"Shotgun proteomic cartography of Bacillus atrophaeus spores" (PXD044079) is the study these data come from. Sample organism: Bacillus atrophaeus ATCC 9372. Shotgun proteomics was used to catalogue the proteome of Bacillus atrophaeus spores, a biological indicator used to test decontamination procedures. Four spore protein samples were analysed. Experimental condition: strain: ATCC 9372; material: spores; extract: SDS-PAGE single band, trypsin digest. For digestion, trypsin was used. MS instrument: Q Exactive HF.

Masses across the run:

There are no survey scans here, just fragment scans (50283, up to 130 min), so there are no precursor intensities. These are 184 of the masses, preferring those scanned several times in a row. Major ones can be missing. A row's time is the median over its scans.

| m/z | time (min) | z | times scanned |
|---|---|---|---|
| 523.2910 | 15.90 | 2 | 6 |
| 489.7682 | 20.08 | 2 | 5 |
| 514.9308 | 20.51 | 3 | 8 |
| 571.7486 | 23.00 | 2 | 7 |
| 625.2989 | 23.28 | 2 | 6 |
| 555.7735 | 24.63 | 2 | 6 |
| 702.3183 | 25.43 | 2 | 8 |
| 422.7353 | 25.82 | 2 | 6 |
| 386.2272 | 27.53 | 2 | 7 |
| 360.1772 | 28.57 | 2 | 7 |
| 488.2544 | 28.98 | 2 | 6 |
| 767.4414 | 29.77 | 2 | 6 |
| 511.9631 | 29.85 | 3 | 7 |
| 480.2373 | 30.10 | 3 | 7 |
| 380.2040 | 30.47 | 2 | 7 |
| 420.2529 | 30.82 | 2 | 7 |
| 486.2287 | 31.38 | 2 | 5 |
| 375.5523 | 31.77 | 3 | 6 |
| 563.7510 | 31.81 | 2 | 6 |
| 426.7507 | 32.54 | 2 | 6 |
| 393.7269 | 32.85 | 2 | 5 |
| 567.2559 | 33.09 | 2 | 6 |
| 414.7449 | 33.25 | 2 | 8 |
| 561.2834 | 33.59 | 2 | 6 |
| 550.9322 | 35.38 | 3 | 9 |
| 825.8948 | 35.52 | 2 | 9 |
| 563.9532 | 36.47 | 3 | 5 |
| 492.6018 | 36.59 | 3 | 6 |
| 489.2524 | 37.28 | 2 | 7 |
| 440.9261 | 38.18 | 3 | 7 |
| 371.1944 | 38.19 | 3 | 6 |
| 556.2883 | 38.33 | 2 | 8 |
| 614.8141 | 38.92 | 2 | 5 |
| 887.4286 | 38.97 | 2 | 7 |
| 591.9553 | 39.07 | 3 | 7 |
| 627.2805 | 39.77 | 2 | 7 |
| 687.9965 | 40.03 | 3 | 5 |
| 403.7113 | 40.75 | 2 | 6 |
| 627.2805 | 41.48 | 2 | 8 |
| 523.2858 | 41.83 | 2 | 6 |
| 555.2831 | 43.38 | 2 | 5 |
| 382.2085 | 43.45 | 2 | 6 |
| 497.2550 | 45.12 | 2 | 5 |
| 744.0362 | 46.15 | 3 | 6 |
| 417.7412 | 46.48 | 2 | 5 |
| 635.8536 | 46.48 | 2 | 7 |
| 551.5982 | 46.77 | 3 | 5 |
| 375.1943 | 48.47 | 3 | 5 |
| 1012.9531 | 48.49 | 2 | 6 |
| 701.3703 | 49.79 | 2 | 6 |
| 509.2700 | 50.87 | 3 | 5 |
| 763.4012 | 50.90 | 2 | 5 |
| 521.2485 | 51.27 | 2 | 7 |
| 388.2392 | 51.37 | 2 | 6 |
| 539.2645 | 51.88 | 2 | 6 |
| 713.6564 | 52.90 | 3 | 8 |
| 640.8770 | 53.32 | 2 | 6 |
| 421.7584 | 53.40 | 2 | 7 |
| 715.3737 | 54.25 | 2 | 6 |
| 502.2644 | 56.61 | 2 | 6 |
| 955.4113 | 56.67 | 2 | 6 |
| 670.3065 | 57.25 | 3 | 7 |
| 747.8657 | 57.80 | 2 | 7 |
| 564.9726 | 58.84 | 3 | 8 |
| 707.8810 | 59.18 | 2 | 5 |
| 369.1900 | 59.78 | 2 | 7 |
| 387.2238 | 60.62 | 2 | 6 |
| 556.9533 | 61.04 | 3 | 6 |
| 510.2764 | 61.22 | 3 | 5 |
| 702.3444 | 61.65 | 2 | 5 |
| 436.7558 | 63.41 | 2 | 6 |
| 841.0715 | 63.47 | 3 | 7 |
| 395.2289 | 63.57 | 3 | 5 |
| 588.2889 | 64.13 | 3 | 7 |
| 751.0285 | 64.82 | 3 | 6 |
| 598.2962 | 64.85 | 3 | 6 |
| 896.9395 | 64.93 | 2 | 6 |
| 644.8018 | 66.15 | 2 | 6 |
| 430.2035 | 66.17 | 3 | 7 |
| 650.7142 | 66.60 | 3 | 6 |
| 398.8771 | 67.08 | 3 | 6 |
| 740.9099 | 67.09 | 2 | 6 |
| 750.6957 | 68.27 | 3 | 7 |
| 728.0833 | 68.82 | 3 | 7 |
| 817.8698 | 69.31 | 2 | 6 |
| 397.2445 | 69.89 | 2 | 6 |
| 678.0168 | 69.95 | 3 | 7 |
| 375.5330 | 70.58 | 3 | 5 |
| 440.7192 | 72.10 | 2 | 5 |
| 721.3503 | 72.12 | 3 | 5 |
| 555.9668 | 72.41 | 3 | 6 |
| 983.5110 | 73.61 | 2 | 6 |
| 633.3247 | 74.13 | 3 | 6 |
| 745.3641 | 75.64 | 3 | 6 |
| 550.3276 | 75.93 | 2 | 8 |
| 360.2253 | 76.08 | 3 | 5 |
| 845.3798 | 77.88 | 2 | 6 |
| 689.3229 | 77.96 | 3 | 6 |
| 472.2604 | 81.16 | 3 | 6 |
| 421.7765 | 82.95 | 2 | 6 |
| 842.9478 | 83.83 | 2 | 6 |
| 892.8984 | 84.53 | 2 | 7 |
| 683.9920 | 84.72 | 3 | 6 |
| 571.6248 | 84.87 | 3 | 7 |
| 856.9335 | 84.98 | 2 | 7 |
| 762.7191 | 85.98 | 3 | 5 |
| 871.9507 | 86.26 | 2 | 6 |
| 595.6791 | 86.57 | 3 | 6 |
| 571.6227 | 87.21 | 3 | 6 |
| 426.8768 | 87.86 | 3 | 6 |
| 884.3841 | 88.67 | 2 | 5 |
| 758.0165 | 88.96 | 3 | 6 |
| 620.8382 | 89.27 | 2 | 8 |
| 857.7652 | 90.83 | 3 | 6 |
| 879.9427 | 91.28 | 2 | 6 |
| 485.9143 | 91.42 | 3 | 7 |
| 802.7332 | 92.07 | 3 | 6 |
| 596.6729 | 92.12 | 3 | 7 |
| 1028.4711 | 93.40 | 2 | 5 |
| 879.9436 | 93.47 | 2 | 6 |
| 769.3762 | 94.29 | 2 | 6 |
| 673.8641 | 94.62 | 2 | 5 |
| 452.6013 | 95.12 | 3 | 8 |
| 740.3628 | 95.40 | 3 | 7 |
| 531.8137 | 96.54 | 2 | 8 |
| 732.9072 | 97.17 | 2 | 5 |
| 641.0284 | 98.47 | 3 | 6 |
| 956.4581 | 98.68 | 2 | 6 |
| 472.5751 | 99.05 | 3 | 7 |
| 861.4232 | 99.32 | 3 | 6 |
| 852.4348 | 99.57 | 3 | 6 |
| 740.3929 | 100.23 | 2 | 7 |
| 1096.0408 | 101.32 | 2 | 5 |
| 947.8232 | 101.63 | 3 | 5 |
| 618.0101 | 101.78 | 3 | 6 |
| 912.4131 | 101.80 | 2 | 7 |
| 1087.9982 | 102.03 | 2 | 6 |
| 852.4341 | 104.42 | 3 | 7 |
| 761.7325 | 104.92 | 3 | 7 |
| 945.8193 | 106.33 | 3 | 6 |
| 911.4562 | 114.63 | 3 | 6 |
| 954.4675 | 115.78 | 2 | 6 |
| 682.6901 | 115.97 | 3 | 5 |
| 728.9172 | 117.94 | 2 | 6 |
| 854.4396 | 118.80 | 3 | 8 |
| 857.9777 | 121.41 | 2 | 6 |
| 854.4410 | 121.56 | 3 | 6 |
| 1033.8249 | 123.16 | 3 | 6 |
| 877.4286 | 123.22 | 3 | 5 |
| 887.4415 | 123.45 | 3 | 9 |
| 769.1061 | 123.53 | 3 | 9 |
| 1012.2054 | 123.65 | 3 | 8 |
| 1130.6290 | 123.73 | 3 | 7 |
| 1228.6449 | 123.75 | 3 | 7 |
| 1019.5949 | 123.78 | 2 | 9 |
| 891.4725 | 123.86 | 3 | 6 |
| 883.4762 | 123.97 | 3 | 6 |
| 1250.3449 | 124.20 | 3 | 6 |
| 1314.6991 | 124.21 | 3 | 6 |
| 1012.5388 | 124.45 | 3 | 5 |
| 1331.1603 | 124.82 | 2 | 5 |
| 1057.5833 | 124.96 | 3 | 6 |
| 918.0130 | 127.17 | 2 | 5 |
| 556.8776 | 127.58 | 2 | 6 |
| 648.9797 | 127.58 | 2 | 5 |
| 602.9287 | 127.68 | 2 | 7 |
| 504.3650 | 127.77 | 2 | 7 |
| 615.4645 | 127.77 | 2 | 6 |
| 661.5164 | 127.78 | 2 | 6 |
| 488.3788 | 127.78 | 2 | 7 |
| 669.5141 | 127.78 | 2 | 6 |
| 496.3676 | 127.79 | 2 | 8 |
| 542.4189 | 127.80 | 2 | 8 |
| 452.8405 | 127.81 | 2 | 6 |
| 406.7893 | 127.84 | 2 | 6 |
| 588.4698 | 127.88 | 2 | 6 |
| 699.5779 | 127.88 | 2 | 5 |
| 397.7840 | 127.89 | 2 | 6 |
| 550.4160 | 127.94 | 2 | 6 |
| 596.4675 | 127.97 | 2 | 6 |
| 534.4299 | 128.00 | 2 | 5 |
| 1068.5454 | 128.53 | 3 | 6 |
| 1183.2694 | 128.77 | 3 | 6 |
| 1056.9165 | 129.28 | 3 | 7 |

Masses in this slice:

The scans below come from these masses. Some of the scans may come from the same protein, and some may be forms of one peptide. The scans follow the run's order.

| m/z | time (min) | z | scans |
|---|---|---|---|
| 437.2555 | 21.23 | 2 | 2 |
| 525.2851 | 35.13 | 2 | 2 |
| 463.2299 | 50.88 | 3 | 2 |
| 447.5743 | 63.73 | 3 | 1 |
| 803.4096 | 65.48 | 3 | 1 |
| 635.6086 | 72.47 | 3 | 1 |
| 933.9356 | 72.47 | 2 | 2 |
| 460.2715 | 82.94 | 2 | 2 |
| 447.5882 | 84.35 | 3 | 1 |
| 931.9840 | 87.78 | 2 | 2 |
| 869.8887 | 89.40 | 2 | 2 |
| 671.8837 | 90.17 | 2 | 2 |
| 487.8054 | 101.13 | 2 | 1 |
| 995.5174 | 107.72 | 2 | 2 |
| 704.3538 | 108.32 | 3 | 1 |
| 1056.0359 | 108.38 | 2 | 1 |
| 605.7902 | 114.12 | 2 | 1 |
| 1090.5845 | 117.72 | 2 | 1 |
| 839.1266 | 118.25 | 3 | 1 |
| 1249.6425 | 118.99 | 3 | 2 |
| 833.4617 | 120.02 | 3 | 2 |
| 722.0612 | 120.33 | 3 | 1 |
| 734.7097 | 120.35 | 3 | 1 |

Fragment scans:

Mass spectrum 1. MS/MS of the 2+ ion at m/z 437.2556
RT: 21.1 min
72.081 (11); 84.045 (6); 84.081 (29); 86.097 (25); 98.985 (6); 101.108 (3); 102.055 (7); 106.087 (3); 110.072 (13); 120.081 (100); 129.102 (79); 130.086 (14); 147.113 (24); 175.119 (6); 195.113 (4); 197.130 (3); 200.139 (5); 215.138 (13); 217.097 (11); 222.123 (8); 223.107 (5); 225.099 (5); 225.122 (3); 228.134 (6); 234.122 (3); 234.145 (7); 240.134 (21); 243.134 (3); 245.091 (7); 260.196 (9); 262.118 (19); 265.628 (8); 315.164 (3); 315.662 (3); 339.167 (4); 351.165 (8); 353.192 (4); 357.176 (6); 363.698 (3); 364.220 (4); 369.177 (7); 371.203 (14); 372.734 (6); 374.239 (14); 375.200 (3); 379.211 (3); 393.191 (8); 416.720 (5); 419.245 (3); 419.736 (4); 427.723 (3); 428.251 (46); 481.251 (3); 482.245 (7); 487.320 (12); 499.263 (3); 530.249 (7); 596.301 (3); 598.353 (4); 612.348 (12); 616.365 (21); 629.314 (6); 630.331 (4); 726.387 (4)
Leading candidate: EKELNLK - firm, 99%
Source protein: Imidazolonepropionase (hutI, A0ABN3ZFY3)
Fragment matches: 147.11 -> y1, 260.20 -> y2, 374.24 -> y3, 487.32 -> y4, 616.37 -> y5, 372.73 -> y6++, 129.10 -> y1-H2O, 130.09 -> y1-NH3, 598.35 -> y5-H2O, 364.22 -> y6-NH3++, 240.13 -> b2-H2O, 369.18 -> b3-H2O, 596.30 -> b5-H2O, 102.06 -> a1, 428.25 -> parent-H2O++, 339.17 -> int ELN-H2O, 357.18 -> int ELN, 84.05 -> imm E-H2O, 84.08 -> imm K-NH3, 86.10 -> imm L/I, 101.11 -> imm K
Likely also present: FNLQHSK, charge 2, m/z 437.23; its peaks: 234.15 -> y2, 262.12 -> b2, 371.20 -> y3, 375.20 -> b3, 499.26 -> y4, 612.35 -> y5, 726.39 -> y6

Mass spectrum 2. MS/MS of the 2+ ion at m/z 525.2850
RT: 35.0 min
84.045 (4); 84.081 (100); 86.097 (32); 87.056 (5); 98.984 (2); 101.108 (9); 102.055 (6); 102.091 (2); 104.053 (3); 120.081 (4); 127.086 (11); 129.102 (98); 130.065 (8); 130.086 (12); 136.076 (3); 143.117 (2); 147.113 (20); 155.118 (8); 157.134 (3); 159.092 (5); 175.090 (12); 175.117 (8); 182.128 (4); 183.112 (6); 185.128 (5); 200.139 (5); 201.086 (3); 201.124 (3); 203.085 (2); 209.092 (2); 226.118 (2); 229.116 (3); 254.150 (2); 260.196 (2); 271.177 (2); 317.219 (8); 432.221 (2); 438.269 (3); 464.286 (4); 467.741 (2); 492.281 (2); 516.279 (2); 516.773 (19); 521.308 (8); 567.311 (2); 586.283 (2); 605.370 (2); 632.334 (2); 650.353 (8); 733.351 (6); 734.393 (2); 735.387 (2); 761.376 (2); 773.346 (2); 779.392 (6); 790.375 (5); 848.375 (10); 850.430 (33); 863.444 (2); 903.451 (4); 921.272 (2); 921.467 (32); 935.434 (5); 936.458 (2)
Leading candidate: KAAEEGFGLK - firm, 99%
Source protein: Imidazolonepropionase (hutI, A0ABN3ZFY3)
Fragment matches: 147.11 -> y1, 260.20 -> y2, 317.22 -> y3, 464.29 -> y4, 521.31 -> y5, 650.35 -> y6, 779.39 -> y7, 850.43 -> y8, 921.47 -> y9, 200.14 -> b2, 271.18 -> b3, 586.28 -> b6, 733.35 -> b7, 790.38 -> b8, 903.45 -> b9, 129.10 -> y1-H2O, 130.09 -> y1-NH3, 632.33 -> y6-H2O, 761.38 -> y7-H2O, 182.13 -> b2-H2O, 183.11 -> b2-NH3, 254.15 -> b3-NH3, 773.35 -> b8-NH3, 101.11 -> a1, 516.28 -> parent-H2O++, 516.77 -> parent-NH3++, 201.09 -> int AE, 84.05 -> imm E-H2O, 84.08 -> imm K-NH3, 86.10 -> imm L/I, 102.06 -> imm E, 120.08 -> imm F

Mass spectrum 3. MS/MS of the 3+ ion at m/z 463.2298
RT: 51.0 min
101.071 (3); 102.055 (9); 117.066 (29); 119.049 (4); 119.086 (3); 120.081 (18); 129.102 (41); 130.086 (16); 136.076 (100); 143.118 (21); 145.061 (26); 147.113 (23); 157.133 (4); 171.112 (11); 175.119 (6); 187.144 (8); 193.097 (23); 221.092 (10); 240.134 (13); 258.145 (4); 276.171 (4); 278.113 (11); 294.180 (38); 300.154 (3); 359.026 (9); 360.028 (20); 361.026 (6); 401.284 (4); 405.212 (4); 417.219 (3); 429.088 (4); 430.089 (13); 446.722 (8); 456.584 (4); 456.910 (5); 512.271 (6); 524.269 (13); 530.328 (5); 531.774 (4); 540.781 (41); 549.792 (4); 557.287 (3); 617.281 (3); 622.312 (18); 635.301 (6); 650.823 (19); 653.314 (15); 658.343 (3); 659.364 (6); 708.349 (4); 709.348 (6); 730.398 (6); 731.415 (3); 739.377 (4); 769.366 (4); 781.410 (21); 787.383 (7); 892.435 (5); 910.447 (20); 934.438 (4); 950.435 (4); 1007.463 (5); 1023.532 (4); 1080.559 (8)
Leading candidate: SGYGLEKETEFK - firm, 99%
Source protein: Imidazolonepropionase (hutI, A0ABN3ZFY3)
Fragment matches: 147.11 -> y1, 294.18 -> y2, 524.27 -> y4, 653.31 -> y5, 781.41 -> y6, 910.45 -> y7, 1023.53 -> y8, 512.27 -> y8++, 1080.56 -> y9, 540.78 -> y9++, 622.31 -> y10++, 650.82 -> y11++, 145.06 -> b2, 129.10 -> y1-H2O, 130.09 -> y1-NH3, 276.17 -> y2-H2O, 405.21 -> y3-H2O, 635.30 -> y5-H2O, 892.44 -> y7-H2O, 446.72 -> y7-H2O++, 531.77 -> y9-H2O++, 117.07 -> a2, 143.12 -> int GL-CO, 171.11 -> int GL, 193.10 -> int GY-CO, 221.09 -> int GY, 240.13 -> int EK-H2O, 258.15 -> int EK, 278.11 -> int GYG, 300.15 -> int GLE, 102.06 -> imm E, 120.08 -> imm F, 136.08 -> imm Y

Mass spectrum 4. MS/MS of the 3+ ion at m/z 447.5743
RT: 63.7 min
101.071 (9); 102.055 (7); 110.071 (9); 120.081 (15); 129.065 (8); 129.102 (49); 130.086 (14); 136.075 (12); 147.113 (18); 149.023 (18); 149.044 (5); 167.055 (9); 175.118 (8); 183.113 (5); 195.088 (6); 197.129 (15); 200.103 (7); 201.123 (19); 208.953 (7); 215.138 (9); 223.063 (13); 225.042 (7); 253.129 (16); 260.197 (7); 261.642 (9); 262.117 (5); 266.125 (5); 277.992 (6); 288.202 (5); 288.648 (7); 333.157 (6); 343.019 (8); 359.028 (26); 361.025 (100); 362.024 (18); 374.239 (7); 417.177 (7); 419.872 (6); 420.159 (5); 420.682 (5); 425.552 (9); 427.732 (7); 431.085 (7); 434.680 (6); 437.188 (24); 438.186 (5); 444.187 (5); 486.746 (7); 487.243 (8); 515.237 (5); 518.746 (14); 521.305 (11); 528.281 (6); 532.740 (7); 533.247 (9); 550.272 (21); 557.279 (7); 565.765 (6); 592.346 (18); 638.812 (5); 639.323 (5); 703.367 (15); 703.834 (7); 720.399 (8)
Leading candidate: GHANGLAQAFNLK - firm, 99%
Source protein: N-acetylmuramoyl-L-alanine amidase (BATR1942_06515, A0ABM5LWM4)
Fragment matches: 147.11 -> y1, 260.20 -> y2, 374.24 -> y3, 521.31 -> y4, 592.35 -> y5, 720.40 -> y6, 195.09 -> b2, 266.13 -> b3, 437.19 -> b5, 550.27 -> b6, 129.10 -> y1-H2O, 130.09 -> y1-NH3, 420.16 -> b5-NH3, 533.25 -> b6-NH3, 333.16 -> int AFN, 101.07 -> imm Q, 110.07 -> imm H, 120.08 -> imm F

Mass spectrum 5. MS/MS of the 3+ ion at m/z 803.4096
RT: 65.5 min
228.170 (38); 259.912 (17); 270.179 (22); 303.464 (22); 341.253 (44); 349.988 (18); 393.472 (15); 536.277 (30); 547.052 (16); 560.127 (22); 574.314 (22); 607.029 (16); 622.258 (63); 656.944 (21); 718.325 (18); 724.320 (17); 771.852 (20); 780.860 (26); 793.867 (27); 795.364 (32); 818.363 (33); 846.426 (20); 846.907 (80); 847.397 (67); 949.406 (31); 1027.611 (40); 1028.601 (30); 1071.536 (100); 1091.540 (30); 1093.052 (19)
Leading candidate: VKIFIDPGHGGTDPGATGNGLQEK - good, 90%
Source protein: N-acetylmuramoyl-L-alanine amidase (BATR1942_06515, A0ABM5LWM4)
Fragment matches: 574.31 -> y5, 846.43 -> y8, 1071.54 -> y11, 536.28 -> y11++, 846.91 -> y18++, 228.17 -> b2, 341.25 -> b3

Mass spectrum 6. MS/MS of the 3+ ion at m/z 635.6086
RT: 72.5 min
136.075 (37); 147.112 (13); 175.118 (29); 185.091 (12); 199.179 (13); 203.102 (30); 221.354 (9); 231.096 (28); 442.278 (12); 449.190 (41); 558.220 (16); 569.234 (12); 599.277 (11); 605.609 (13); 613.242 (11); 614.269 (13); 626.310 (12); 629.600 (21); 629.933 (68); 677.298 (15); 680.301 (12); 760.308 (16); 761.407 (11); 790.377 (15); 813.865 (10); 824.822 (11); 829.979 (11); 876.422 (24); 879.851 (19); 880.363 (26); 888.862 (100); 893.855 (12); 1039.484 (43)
Leading candidate: KGAEAEYAAADIIDC[Carbamidomethyl]GGR with a calcium ion in place of two protons (+37.947 Da) (unlocalised) - tentative, 40%
Source protein: Imidazolonepropionase (hutI, A0ABN3ZFY3), if the peptide is right
Fragment matches: 175.12 -> y1, 449.19 -> y4, 677.30 -> y6, 790.38 -> y7, 760.31 -> y14++, 824.82 -> y15++, 888.86 -> y17++, 558.22 -> b11++, 879.85 -> y17-H2O++, 880.36 -> y17-NH3++, 185.09 -> b4-NH3++, 629.60 -> parent-H2O+++, 629.93 -> parent-NH3+++, 136.08 -> imm Y

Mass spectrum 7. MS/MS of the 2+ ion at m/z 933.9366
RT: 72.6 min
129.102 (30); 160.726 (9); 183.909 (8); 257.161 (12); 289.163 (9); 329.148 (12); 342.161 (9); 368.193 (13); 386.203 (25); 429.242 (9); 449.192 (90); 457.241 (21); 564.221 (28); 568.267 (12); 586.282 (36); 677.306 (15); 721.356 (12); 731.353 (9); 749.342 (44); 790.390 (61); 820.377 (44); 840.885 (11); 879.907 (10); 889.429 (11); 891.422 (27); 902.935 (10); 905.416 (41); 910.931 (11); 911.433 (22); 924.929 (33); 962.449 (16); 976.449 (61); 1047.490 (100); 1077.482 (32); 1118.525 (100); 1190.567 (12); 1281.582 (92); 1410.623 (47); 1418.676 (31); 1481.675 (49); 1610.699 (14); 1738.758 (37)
Leading candidate: KGAEAEYAAADIIDC[Carbamidomethyl]GGR - firm, 99%
Source protein: Imidazolonepropionase (hutI, A0ABN3ZFY3)
Fragment matches: 289.16 -> y3, 449.19 -> y4, 564.22 -> y5, 677.31 -> y6, 790.39 -> y7, 905.42 -> y8, 976.45 -> y9, 1047.49 -> y10, 1118.53 -> y11, 1281.58 -> y12, 1410.62 -> y13, 1481.68 -> y14, 1610.70 -> y15, 1738.76 -> y17, 257.16 -> b3, 386.20 -> b4, 457.24 -> b5, 586.28 -> b6, 749.34 -> b7, 820.38 -> b8, 891.42 -> b9, 962.45 -> b10, 1077.48 -> b11, 1190.57 -> b12, 1418.68 -> b14, 368.19 -> b4-H2O, 568.27 -> b6-H2O, 429.24 -> a5, 924.93 -> parent-H2O++, 329.15 -> int GAEA

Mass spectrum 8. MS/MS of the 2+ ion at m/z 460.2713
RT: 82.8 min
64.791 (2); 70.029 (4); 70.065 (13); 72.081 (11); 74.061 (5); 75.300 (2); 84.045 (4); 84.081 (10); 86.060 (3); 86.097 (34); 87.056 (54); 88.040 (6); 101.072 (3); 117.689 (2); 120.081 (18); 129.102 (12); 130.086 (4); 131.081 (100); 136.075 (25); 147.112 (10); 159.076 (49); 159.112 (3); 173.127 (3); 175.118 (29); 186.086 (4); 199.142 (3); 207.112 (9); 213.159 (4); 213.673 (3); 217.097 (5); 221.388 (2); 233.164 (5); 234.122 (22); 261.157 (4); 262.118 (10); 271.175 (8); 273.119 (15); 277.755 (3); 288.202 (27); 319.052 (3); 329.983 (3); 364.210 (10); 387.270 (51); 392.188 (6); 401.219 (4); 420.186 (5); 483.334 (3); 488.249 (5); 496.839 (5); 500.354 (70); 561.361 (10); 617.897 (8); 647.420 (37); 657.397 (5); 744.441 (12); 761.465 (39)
Leading candidate: SANFLVLR - firm, 99%
Source protein: N-acetylmuramoyl-L-alanine amidase (BATR1942_06515, A0ABM5LWM4)
Fragment matches: 175.12 -> y1, 288.20 -> y2, 387.27 -> y3, 500.35 -> y4, 647.42 -> y5, 761.47 -> y6, 159.08 -> b2, 273.12 -> b3, 420.19 -> b4, 271.18 -> y2-NH3, 744.44 -> y6-NH3, 131.08 -> a2, 186.09 -> int AN, 213.16 -> int LV, 233.16 -> int FL-CO, 234.12 -> int NF-CO, 261.16 -> int FL, 262.12 -> int NF, 72.08 -> imm V, 86.10 -> imm L/I, 87.06 -> imm N, 120.08 -> imm F

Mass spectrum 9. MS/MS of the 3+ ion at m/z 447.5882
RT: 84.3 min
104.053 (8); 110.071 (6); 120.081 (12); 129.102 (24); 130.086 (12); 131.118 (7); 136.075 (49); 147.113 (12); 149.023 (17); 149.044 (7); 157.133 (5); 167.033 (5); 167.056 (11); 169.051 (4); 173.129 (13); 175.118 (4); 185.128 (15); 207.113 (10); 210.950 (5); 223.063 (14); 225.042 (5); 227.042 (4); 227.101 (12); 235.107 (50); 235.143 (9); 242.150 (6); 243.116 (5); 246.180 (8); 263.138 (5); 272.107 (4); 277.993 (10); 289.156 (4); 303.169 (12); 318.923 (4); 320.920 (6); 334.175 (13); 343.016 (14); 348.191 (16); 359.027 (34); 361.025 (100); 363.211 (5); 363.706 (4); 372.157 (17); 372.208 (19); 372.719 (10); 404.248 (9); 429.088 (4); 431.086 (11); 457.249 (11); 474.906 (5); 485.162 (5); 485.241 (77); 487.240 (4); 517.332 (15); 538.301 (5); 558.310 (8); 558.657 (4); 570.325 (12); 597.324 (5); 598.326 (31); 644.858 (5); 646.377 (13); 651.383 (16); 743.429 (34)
Leading candidate: M[Oxidation]LE[Dehydrated]LLPEIKEK - fair, 75%
Source protein: Imidazolonepropionase (hutI, A0ABN3ZFY3), if the peptide is right
Fragment matches: 147.11 -> y1, 404.25 -> y3, 517.33 -> y4, 646.38 -> y5, 743.43 -> y6, 372.16 -> b3, 485.24 -> b4, 598.33 -> b5, 129.10 -> y1-H2O, 130.09 -> y1-NH3, 363.21 -> y6-H2O++, 363.71 -> y6-NH3++, 243.12 -> b2-H2O, 457.25 -> a4, 597.32 -> int PEIKE, 104.05 -> imm M

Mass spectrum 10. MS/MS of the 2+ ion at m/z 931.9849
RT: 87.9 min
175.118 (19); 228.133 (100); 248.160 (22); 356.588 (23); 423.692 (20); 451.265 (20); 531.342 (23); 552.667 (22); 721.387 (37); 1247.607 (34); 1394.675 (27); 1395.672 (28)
Leading candidate: VQIGAFSSQNNADALVTK - good, 90%
Source protein: N-acetylmuramoyl-L-alanine amidase (BATR1942_06515, A0ABM5LWM4)
Fragment matches: 248.16 -> y2, 531.34 -> y5, 1247.61 -> y12, 1394.68 -> y13, 228.13 -> b2, 451.27 -> b5-H2O, 1395.67 -> y13 isotope

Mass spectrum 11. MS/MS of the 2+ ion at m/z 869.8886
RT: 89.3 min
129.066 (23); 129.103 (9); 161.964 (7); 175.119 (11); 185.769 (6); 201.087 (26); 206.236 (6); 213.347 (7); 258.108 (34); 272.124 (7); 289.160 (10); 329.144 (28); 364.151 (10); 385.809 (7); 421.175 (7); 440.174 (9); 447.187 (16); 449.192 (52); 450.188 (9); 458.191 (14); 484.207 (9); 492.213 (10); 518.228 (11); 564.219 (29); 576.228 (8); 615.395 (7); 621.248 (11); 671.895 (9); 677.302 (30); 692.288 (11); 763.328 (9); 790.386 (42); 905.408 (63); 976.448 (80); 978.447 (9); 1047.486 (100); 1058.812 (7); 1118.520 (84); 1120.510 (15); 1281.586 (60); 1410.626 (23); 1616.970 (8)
Relative to scan 7, the neutral mass is about 128.10 Da lighter. The peaks in common include that scan's y6, y7, y8, y9, y10, y11, y12 and y13. Moved by the same mass: scan 7's b3 to 129.07 (b2 here), b4 to 258.11 (b3 here), b5 to 329.14 (b4 here), b6 to 458.19 (b5 here), b7 to 621.25 (b6 here).
Leading candidate: GAEAEYAAADIIDC[Carbamidomethyl]GGR - firm, 99%
Source protein: Imidazolonepropionase (hutI, A0ABN3ZFY3)
Fragment matches: 175.12 -> y1, 289.16 -> y3, 449.19 -> y4, 564.22 -> y5, 677.30 -> y6, 790.39 -> y7, 905.41 -> y8, 976.45 -> y9, 1047.49 -> y10, 1118.52 -> y11, 1281.59 -> y12, 1410.63 -> y13, 129.07 -> b2, 258.11 -> b3, 329.14 -> b4, 458.19 -> b5, 621.25 -> b6, 692.29 -> b7, 763.33 -> b8, 440.17 -> b5-H2O, 201.09 -> int AE, 272.12 -> int AEA, 364.15 -> int AEY

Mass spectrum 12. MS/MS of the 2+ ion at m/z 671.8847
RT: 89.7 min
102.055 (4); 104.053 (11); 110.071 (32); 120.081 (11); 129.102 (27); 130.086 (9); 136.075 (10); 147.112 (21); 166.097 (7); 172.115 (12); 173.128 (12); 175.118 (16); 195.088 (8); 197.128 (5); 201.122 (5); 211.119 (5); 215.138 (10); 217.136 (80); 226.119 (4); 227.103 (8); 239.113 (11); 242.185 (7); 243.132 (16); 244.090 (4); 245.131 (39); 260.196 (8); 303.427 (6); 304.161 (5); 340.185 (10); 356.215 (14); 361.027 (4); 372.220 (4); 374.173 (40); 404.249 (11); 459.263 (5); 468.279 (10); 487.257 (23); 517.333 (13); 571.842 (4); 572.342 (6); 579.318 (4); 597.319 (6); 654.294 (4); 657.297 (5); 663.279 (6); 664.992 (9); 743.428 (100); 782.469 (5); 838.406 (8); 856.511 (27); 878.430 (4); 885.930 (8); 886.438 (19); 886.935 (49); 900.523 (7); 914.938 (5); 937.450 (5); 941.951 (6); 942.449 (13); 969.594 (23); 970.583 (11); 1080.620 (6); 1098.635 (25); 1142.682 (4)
Leading candidate: MLELLPEIKEK - firm, 99%
Source protein: Imidazolonepropionase (hutI, A0ABN3ZFY3)
Fragment matches: 147.11 -> y1, 404.25 -> y3, 517.33 -> y4, 743.43 -> y6, 372.22 -> y6++, 856.51 -> y7, 969.59 -> y8, 1098.64 -> y9, 245.13 -> b2, 374.17 -> b3, 487.26 -> b4, 129.10 -> y1-H2O, 130.09 -> y1-NH3, 1080.62 -> y9-H2O, 217.14 -> a2, 459.26 -> a4, 215.14 -> int LE-CO, 227.10 -> int PE, 242.19 -> int IK, 243.13 -> int LE, 340.19 -> int LPE, 356.22 -> int LEL, 468.28 -> int PEIK, 597.32 -> int PEIKE, 102.06 -> imm E, 104.05 -> imm M

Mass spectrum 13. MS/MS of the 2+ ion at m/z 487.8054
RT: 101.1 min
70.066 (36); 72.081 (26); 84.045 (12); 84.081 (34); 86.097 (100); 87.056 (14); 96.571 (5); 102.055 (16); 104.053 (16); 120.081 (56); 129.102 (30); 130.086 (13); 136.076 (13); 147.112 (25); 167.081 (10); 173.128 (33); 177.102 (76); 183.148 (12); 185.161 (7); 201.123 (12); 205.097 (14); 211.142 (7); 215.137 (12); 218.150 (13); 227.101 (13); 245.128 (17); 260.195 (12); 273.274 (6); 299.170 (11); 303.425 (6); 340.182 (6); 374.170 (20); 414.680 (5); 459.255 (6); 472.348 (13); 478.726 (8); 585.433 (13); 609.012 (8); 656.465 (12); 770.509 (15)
Leading candidate: GFNAIVLLK - firm, 99%
Source protein: N-acetylmuramoyl-L-alanine amidase (BATR1942_06515, A0ABM5LWM4)
Fragment matches: 147.11 -> y1, 260.20 -> y2, 472.35 -> y4, 585.43 -> y5, 656.47 -> y6, 770.51 -> y7, 205.10 -> b2, 129.10 -> y1-H2O, 130.09 -> y1-NH3, 177.10 -> a2, 299.17 -> int NAI, 72.08 -> imm V, 84.08 -> imm K-NH3, 86.10 -> imm L/I, 87.06 -> imm N, 120.08 -> imm F

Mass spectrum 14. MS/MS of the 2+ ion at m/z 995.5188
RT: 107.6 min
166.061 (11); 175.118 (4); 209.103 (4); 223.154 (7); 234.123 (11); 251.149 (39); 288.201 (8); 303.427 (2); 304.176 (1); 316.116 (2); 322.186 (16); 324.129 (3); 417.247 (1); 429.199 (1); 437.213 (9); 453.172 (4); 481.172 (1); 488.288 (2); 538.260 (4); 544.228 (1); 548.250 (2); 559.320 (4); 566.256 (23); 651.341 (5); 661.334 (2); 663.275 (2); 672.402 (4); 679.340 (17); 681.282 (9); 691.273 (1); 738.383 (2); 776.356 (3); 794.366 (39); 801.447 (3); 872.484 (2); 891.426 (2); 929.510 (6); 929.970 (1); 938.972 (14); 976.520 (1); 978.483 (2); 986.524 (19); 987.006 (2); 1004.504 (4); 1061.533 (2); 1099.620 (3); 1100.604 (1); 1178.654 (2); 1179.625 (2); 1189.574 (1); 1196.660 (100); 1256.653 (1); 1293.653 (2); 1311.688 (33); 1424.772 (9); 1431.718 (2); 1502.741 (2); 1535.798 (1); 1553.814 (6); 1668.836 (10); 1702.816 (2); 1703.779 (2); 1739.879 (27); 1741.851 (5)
Leading candidate: IHADEIDPLGGAELAAELR - firm, 99%
Source protein: Imidazolonepropionase (hutI, A0ABN3ZFY3)
Fragment matches: 175.12 -> y1, 288.20 -> y2, 417.25 -> y3, 488.29 -> y4, 559.32 -> y5, 672.40 -> y6, 801.45 -> y7, 872.48 -> y8, 929.51 -> y9, 986.52 -> y10, 1099.62 -> y11, 1196.66 -> y12, 1311.69 -> y13, 1424.77 -> y14, 1553.81 -> y15, 1668.84 -> y16, 1739.88 -> y17, 938.97 -> y18++, 251.15 -> b2, 322.19 -> b3, 437.21 -> b4, 566.26 -> b5, 679.34 -> b6, 794.37 -> b7, 891.43 -> b8, 1004.50 -> b9, 1061.53 -> b10, 1189.57 -> b12, 1431.72 -> b14, 1502.74 -> b15, 1702.82 -> b17, 1178.65 -> y12-H2O, 1179.63 -> y12-NH3, 1535.80 -> y15-H2O, 929.97 -> y18-H2O++, 304.18 -> b3-H2O, 548.25 -> b5-H2O, 661.33 -> b6-H2O, 776.36 -> b7-H2O, 223.15 -> a2, 538.26 -> a5, 651.34 -> a6, 987.01 -> parent-NH3++, 209.10 -> int HA, 324.13 -> int HAD, 429.20 -> int ADEI, 453.17 -> int HADE

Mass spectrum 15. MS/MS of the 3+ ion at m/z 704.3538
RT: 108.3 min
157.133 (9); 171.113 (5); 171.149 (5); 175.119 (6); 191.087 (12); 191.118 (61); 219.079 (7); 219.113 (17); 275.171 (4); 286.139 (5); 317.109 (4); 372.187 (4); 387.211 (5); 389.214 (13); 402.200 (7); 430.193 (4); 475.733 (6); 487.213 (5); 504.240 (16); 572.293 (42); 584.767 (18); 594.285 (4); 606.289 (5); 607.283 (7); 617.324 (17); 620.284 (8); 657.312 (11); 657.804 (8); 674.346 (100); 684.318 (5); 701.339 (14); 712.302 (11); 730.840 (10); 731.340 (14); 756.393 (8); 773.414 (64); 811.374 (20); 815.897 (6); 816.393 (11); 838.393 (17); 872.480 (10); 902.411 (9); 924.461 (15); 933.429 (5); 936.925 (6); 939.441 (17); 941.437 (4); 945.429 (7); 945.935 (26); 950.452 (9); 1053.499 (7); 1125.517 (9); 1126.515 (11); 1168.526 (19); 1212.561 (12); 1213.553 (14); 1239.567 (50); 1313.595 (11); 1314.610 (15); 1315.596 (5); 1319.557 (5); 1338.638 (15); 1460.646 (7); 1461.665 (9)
Leading candidate: SMQDLHVIEDAVVGIDNQK - firm, 99%
Source protein: Imidazolonepropionase (hutI, A0ABN3ZFY3)
Fragment matches: 275.17 -> y2, 389.21 -> y3, 504.24 -> y4, 617.32 -> y5, 674.35 -> y6, 773.41 -> y7, 387.21 -> y7++, 872.48 -> y8, 219.08 -> b2, 712.30 -> b6, 811.37 -> b7, 924.46 -> b8, 1053.50 -> b9, 1168.53 -> b10, 584.77 -> b10++, 1239.57 -> b11, 620.28 -> b11++, 1338.64 -> b12, 372.19 -> y3-NH3, 487.21 -> y4-NH3, 657.31 -> y6-NH3, 756.39 -> y7-NH3, 191.09 -> a2, 171.11 -> int AV, 286.14 -> int DAV
Likely also present: AFSGDGLFTSWTHEPNWR, charge 3, m/z 703.32; its peaks: 175.12 -> y1, 219.11 -> b2, 572.29 -> y4, 701.34 -> y5, 838.39 -> y6, 939.44 -> y7, 1125.52 -> y8, 1313.60 -> y10

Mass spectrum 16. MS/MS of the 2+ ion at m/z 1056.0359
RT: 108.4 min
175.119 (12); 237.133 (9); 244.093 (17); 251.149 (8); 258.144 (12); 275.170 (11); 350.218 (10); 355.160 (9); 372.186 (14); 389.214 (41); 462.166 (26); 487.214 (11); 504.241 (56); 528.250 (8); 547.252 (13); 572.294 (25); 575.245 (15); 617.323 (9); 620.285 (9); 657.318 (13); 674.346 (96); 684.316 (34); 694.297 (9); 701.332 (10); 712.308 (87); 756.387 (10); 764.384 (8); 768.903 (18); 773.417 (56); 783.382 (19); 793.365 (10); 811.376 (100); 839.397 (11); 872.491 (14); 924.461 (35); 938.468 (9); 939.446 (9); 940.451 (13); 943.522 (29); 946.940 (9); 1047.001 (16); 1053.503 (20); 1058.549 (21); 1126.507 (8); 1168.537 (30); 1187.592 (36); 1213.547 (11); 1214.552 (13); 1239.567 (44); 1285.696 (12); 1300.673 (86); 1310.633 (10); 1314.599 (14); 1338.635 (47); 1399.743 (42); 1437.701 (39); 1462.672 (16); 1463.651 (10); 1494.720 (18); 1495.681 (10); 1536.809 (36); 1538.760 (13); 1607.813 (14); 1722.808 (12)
Same neutral mass as scan 15, in a different charge state and at about the same time. Shared peaks include scan 15's b12, y2, y3, y4, y5, y6, y7 and y8.
Leading candidate: SMQDLHVIEDAVVGIDNQK - good, 90%
Source protein: Imidazolonepropionase (hutI, A0ABN3ZFY3)
Fragment matches: 275.17 -> y2, 389.21 -> y3, 504.24 -> y4, 617.32 -> y5, 674.35 -> y6, 773.42 -> y7, 872.49 -> y8, 943.52 -> y9, 1058.55 -> y10, 1187.59 -> y11, 1300.67 -> y12, 1399.74 -> y13, 1536.81 -> y14, 768.90 -> y14++, 462.17 -> b4, 575.25 -> b5, 712.31 -> b6, 811.38 -> b7, 924.46 -> b8, 1053.50 -> b9, 1168.54 -> b10, 1239.57 -> b11, 620.29 -> b11++, 1338.64 -> b12, 1437.70 -> b13, 1494.72 -> b14, 1607.81 -> b15, 258.14 -> y2-NH3, 372.19 -> y3-NH3, 487.21 -> y4-NH3, 657.32 -> y6-NH3, 756.39 -> y7-NH3, 938.47 -> y17-NH3++, 694.30 -> b6-H2O, 793.37 -> b7-H2O, 547.25 -> a5, 684.32 -> a6, 783.38 -> a7, 1310.63 -> a12, 237.13 -> int HV, 244.09 -> int QD, 251.15 -> int LH, 350.22 -> int LHV

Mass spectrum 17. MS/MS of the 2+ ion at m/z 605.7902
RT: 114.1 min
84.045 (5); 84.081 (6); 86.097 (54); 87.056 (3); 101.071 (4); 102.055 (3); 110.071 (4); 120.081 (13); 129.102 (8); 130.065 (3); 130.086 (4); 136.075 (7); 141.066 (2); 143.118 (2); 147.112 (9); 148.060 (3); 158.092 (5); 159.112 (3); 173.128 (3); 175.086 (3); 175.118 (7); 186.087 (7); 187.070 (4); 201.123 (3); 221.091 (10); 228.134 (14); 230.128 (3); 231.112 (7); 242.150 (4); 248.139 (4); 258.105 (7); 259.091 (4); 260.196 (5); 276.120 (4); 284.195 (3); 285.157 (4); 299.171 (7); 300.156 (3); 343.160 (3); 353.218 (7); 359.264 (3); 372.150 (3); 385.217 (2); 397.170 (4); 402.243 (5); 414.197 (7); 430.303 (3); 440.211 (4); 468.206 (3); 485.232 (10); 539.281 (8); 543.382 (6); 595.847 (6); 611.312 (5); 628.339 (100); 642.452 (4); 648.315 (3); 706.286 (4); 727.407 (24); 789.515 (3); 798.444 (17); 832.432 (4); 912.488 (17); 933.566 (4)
Leading candidate: NAGFDAFIVQE - good, 90%
Source protein: N-acetylmuramoyl-L-alanine amidase (BATR1942_06515, A0ABM5LWM4)
Fragment matches: 148.06 -> y1, 276.12 -> y2, 186.09 -> b2, 258.11 -> y2-H2O, 259.09 -> y2-NH3, 706.29 -> b7-NH3, 87.06 -> a1, 158.09 -> a2, 84.05 -> imm E-H2O, 86.10 -> imm L/I, 101.07 -> imm Q, 102.06 -> imm E, 120.08 -> imm F

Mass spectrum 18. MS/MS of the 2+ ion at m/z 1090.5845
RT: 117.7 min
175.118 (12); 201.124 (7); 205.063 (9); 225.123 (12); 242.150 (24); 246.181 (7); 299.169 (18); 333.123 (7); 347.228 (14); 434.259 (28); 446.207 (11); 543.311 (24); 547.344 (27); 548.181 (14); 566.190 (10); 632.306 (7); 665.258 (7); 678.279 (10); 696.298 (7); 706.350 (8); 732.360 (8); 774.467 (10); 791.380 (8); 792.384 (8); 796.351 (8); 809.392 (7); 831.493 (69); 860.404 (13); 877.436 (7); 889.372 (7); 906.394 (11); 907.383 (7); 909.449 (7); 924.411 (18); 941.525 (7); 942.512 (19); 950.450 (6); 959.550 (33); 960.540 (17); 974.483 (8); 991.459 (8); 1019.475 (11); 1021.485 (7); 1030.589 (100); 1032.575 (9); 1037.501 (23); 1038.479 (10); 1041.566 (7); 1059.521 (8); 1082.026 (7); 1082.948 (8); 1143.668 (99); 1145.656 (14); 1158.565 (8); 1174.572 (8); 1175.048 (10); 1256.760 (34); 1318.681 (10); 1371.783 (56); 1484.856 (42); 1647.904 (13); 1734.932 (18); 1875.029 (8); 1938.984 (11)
Leading candidate: IQGM[Oxidation]SYLDILAQGGGILSTVK - firm, 99%
Source protein: Imidazolonepropionase (hutI, A0ABN3ZFY3)
Fragment matches: 246.18 -> y2, 347.23 -> y3, 434.26 -> y4, 547.34 -> y5, 774.47 -> y8, 831.49 -> y9, 959.55 -> y10, 1030.59 -> y11, 1143.67 -> y12, 1256.76 -> y13, 1371.78 -> y14, 1484.86 -> y15, 1647.90 -> y16, 1734.93 -> y17, 1938.98 -> y19, 242.15 -> b2, 299.17 -> b3, 446.21 -> b4, 696.30 -> b6, 809.39 -> b7, 924.41 -> b8, 1037.50 -> b9, 941.53 -> y10-H2O, 942.51 -> y10-NH3, 1875.03 -> y19-CH4SO, 225.12 -> b2-NH3, 632.31 -> b6-CH4SO, 678.28 -> b6-H2O, 791.38 -> b7-H2O, 906.39 -> b8-H2O, 907.38 -> b8-NH3, 1019.48 -> b9-H2O, 201.12 -> int LS, 205.06 -> int GM[Oxidation], 333.12 -> int QGM[Oxidation], 792.38 -> b7-H2O isotope

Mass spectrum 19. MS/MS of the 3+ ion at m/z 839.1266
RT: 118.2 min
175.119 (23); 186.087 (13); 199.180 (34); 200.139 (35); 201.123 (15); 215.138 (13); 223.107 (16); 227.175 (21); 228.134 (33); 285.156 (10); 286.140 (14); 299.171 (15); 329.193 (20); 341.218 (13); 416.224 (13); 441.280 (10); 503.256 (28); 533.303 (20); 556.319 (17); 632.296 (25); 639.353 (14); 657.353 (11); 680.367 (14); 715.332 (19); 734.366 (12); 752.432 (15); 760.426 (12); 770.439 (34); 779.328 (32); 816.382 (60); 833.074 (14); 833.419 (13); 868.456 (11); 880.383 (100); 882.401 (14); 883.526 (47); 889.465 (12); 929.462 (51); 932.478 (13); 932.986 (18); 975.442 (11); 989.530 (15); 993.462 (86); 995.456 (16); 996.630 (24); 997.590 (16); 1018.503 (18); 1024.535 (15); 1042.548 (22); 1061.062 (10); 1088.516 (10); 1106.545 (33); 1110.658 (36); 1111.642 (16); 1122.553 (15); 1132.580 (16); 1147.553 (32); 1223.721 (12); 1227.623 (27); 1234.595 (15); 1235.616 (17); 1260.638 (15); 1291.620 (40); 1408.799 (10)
Leading candidate: AKQIDTILINIGQLLTM[Oxidation]ESSGPR via the M+1 peak - firm, 99%
Source protein: Imidazolonepropionase (hutI, A0ABN3ZFY3)
Fragment matches: 175.12 -> y1, 329.19 -> y3, 416.22 -> y4, 503.26 -> y5, 632.30 -> y6, 779.33 -> y7, 880.38 -> y8, 993.46 -> y9, 1106.55 -> y10, 1234.60 -> y11, 1291.62 -> y12, 200.14 -> b2, 441.28 -> b4, 657.35 -> b6, 770.44 -> b7, 883.53 -> b8, 1110.66 -> b10, 1223.72 -> b11, 1408.80 -> b13, 715.33 -> y7-CH4SO, 816.38 -> y8-CH4SO, 929.46 -> y9-CH4SO, 975.44 -> y9-H2O, 1042.55 -> y10-CH4SO, 1227.62 -> y12-CH4SO, 639.35 -> b6-H2O, 752.43 -> b7-H2O, 186.09 -> int GQ, 199.18 -> int IL-CO, 215.14 -> int TI, 227.18 -> int IL, 228.13 -> int IN, 285.16 -> int NIG, 299.17 -> int IGQ, 341.22 -> int LIN

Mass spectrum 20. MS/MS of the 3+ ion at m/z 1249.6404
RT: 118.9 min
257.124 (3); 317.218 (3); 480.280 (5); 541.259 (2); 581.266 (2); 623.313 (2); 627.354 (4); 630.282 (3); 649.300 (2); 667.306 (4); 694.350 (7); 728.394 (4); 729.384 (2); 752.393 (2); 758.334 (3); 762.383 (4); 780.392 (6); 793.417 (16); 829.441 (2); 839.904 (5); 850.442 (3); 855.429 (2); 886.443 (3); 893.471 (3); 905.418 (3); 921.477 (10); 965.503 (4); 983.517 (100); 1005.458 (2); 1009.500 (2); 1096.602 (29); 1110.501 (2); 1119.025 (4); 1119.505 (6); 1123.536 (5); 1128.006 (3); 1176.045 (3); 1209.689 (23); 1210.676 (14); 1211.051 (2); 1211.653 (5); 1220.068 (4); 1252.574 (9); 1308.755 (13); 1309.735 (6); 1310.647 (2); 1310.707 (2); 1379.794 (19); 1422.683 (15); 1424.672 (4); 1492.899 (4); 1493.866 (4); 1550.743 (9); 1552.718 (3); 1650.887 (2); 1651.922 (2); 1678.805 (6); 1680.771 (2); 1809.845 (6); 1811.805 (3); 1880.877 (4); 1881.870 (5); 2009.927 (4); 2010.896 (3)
Leading candidate: AVSADHLVGASDEGIQQMAESGTIAVLLPGTTFYLGK - firm, 99%
Source protein: Imidazolonepropionase (hutI, A0ABN3ZFY3)
Fragment matches: 317.22 -> y3, 480.28 -> y4, 627.35 -> y5, 728.39 -> y6, 829.44 -> y7, 983.52 -> y9, 1096.60 -> y10, 1209.69 -> y11, 1308.76 -> y12, 1379.79 -> y13, 581.27 -> b6, 694.35 -> b7, 793.42 -> b8, 850.44 -> b9, 921.48 -> b10, 1123.54 -> b12, 1252.57 -> b13, 1422.68 -> b15, 1550.74 -> b16, 1678.81 -> b17, 839.90 -> b17++, 1809.85 -> b18, 905.42 -> b18++, 1880.88 -> b19, 2009.93 -> b20, 1005.46 -> b20++, 1128.01 -> b23++, 1220.07 -> b25++, 965.50 -> y9-H2O, 1119.51 -> b23-NH3++, 1176.05 -> b24-NH3++, 257.12 -> int QQ, 667.31 -> int PGTTFY, 1881.87 -> b19 isotope

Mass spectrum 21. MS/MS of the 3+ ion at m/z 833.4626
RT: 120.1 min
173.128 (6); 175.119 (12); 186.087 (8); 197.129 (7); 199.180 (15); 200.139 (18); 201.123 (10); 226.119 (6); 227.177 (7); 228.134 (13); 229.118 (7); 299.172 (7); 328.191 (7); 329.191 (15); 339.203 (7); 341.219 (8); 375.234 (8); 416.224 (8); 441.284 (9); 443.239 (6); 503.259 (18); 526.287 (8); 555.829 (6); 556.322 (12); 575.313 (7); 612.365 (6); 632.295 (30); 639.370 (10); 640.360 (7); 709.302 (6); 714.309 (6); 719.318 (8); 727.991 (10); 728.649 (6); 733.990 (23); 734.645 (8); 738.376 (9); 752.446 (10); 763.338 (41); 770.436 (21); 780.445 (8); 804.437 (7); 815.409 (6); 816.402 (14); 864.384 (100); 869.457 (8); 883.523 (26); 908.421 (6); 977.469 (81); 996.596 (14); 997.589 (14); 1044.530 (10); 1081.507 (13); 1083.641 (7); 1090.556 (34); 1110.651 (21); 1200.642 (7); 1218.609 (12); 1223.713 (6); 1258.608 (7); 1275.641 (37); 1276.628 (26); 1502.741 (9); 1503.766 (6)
Leading candidate: AKQIDTILINIGQLLTMESSGPR - firm, 99%
Source protein: Imidazolonepropionase (hutI, A0ABN3ZFY3)
Fragment matches: 175.12 -> y1, 329.19 -> y3, 416.22 -> y4, 503.26 -> y5, 632.30 -> y6, 763.34 -> y7, 864.38 -> y8, 977.47 -> y9, 1090.56 -> y10, 1218.61 -> y11, 1275.64 -> y12, 1502.74 -> y14, 200.14 -> b2, 441.28 -> b4, 770.44 -> b7, 883.52 -> b8, 996.60 -> b9, 1110.65 -> b10, 555.83 -> b10++, 1223.71 -> b11, 612.37 -> b11++, 1258.61 -> y12-NH3, 752.45 -> b14-H2O++, 186.09 -> int GQ, 199.18 -> int IL-CO, 201.12 -> int ID-CO, 227.18 -> int IL, 228.13 -> int IN, 229.12 -> int ID, 299.17 -> int IGQ, 341.22 -> int LIN

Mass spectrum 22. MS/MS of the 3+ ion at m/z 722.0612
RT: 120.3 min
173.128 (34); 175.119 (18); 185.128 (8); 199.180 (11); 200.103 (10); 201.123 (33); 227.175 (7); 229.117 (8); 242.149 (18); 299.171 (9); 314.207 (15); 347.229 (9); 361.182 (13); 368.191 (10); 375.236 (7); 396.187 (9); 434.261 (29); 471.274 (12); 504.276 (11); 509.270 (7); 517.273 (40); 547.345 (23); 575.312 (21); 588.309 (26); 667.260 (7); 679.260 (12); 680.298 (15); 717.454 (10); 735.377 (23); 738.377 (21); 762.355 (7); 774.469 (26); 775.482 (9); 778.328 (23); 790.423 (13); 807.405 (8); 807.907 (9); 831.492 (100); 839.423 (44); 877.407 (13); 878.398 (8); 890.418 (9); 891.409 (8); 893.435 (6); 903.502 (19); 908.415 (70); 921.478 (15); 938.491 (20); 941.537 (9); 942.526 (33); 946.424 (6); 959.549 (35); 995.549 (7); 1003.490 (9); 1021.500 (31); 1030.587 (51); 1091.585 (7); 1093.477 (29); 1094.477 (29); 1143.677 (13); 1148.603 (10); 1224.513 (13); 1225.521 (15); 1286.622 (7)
Compared with scan 18, this peptide measures about 15.99 Da lighter. Recurring here: that scan's y3, y4, y5, y8, y9, y10, y11 and y12. Moved by the same mass: scan 18's b6 to 680.30, b8 to 908.42, b9 to 1021.50.
Leading candidate: IQGMSYLDILAQGGGILSTVK - firm, 99%
Source protein: Imidazolonepropionase (hutI, A0ABN3ZFY3)
Fragment matches: 347.23 -> y3, 434.26 -> y4, 547.35 -> y5, 717.45 -> y7, 774.47 -> y8, 831.49 -> y9, 959.55 -> y10, 1030.59 -> y11, 1143.68 -> y12, 242.15 -> b2, 299.17 -> b3, 680.30 -> b6, 908.42 -> b8, 1021.50 -> b9, 941.54 -> y10-H2O, 942.53 -> y10-NH3, 471.27 -> y10-H2O++, 1003.49 -> b9-H2O, 173.13 -> int LS-CO, 185.13 -> int LA, 199.18 -> int IL-CO, 200.10 -> int AQ, 201.12 -> int LS, 227.18 -> int IL, 229.12 -> int LD, 314.21 -> int ILS
Likely also present: DRYDEVVSEMVTYAESLR, charge 3, m/z 721.34; its peaks: 175.12 -> y1, 375.24 -> y3, 504.28 -> y4, 575.31 -> y5, 738.38 -> y6, 839.42 -> y7, 877.41 -> b7, 938.49 -> y8, 1093.48 -> b9, 1224.51 -> b10

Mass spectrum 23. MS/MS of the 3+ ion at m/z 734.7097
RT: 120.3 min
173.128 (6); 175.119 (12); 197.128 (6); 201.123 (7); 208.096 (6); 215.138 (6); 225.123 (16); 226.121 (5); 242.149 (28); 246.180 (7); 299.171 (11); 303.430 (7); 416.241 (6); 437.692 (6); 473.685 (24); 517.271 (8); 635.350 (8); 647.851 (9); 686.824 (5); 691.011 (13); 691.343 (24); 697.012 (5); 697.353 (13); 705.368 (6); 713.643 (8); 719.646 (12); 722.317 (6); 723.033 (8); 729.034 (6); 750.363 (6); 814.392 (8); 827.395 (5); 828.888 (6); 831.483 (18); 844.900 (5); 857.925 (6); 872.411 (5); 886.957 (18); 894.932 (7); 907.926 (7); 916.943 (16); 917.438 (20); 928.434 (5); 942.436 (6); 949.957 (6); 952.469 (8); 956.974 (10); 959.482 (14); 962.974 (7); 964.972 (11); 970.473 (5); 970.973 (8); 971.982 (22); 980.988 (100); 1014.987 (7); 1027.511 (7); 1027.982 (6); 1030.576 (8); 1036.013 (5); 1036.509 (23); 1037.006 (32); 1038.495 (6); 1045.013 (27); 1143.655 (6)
Leading candidate: IQGMSYLDILAQGGGILSTVK with a calcium ion in place of two protons (+37.947 Da); the site is not settled - tentative, 40%
Source protein: Imidazolonepropionase (hutI, A0ABN3ZFY3), if the peptide is right
Fragment matches: 246.18 -> y2, 831.48 -> y9, 1030.58 -> y11, 705.37 -> y14++, 886.96 -> y17++, 952.47 -> y18++, 980.99 -> y19++, 1045.01 -> y20++, 697.01 -> y20+++, 242.15 -> b2, 299.17 -> b3, 971.98 -> y19-H2O++, 1036.01 -> y20-H2O++, 1036.51 -> y20-NH3++, 225.12 -> b2-NH3, 729.03 -> parent-NH3+++, 173.13 -> int LS-CO, 201.12 -> int LS, 1037.01 -> y20-NH3++ isotope

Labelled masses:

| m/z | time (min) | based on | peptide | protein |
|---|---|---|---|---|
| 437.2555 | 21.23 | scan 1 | EKELNLK | hutI |
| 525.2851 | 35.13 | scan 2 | KAAEEGFGLK | hutI |
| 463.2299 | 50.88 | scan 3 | SGYGLEKETEFK | hutI |
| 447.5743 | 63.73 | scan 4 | GHANGLAQAFNLK | N-acetylmuramoyl-L-alanine amidase (A0ABM5LWM4) |
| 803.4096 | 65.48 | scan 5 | VKIFIDPGHGGTDPGATGNGLQEK | N-acetylmuramoyl-L-alanine amidase (A0ABM5LWM4) |
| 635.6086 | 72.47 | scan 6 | KGAEAEYAAADIIDC[Carbamidomethyl]GGR + a calcium ion in place of two protons (+37.947 Da) (site open) (only a guess) | hutI, if the peptide is right |
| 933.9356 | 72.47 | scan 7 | KGAEAEYAAADIIDC[Carbamidomethyl]GGR | hutI |
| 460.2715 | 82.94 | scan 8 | SANFLVLR | N-acetylmuramoyl-L-alanine amidase (A0ABM5LWM4) |
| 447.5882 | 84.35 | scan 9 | M[Oxidation]LE[Dehydrated]LLPEIKEK (uncertain) | hutI, if the peptide is right |
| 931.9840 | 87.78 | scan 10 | VQIGAFSSQNNADALVTK | N-acetylmuramoyl-L-alanine amidase (A0ABM5LWM4) |
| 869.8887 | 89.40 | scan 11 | GAEAEYAAADIIDC[Carbamidomethyl]GGR | hutI |
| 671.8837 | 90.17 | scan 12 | MLELLPEIKEK | hutI |
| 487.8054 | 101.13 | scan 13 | GFNAIVLLK | N-acetylmuramoyl-L-alanine amidase (A0ABM5LWM4) |
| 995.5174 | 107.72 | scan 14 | IHADEIDPLGGAELAAELR | hutI |
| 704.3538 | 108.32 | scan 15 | SMQDLHVIEDAVVGIDNQK | hutI |
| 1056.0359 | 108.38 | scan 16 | SMQDLHVIEDAVVGIDNQK | hutI |
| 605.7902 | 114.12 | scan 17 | NAGFDAFIVQE | N-acetylmuramoyl-L-alanine amidase (A0ABM5LWM4) |
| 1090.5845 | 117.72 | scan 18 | IQGM[Oxidation]SYLDILAQGGGILSTVK | hutI |
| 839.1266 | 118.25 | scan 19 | AKQIDTILINIGQLLTM[Oxidation]ESSGPR via the M+1 peak | hutI |
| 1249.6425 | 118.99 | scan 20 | AVSADHLVGASDEGIQQMAESGTIAVLLPGTTFYLGK | hutI |
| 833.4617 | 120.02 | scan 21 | AKQIDTILINIGQLLTMESSGPR | hutI |
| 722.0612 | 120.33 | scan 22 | IQGMSYLDILAQGGGILSTVK | hutI |
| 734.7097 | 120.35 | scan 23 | IQGMSYLDILAQGGGILSTVK with a calcium ion in place of two protons (+37.947 Da) (unlocalised) (only a guess) | hutI, if the peptide is right |

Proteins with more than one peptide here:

- Scans 1, 2, 3, 7, 11, 12, 14, 15, 16, 18, 19, 20, 21 and 22: 11 peptides of Imidazolonepropionase (hutI, A0ABN3ZFY3). These scans cover residues 2-24, 28-46, 53-70, 90-117, 150-161, 202-212 and 238-303 of its 421 residues. Scans 6, 9 and 23 may belong here too.
- Scans 4, 5, 8, 10, 13 and 17: 6 peptides of N-acetylmuramoyl-L-alanine amidase (BATR1942_06515, A0ABM5LWM4). These scans cover residues 2-25, 124-131, 166-178, 210-218, 224-241 and 244-254 of its 254 residues.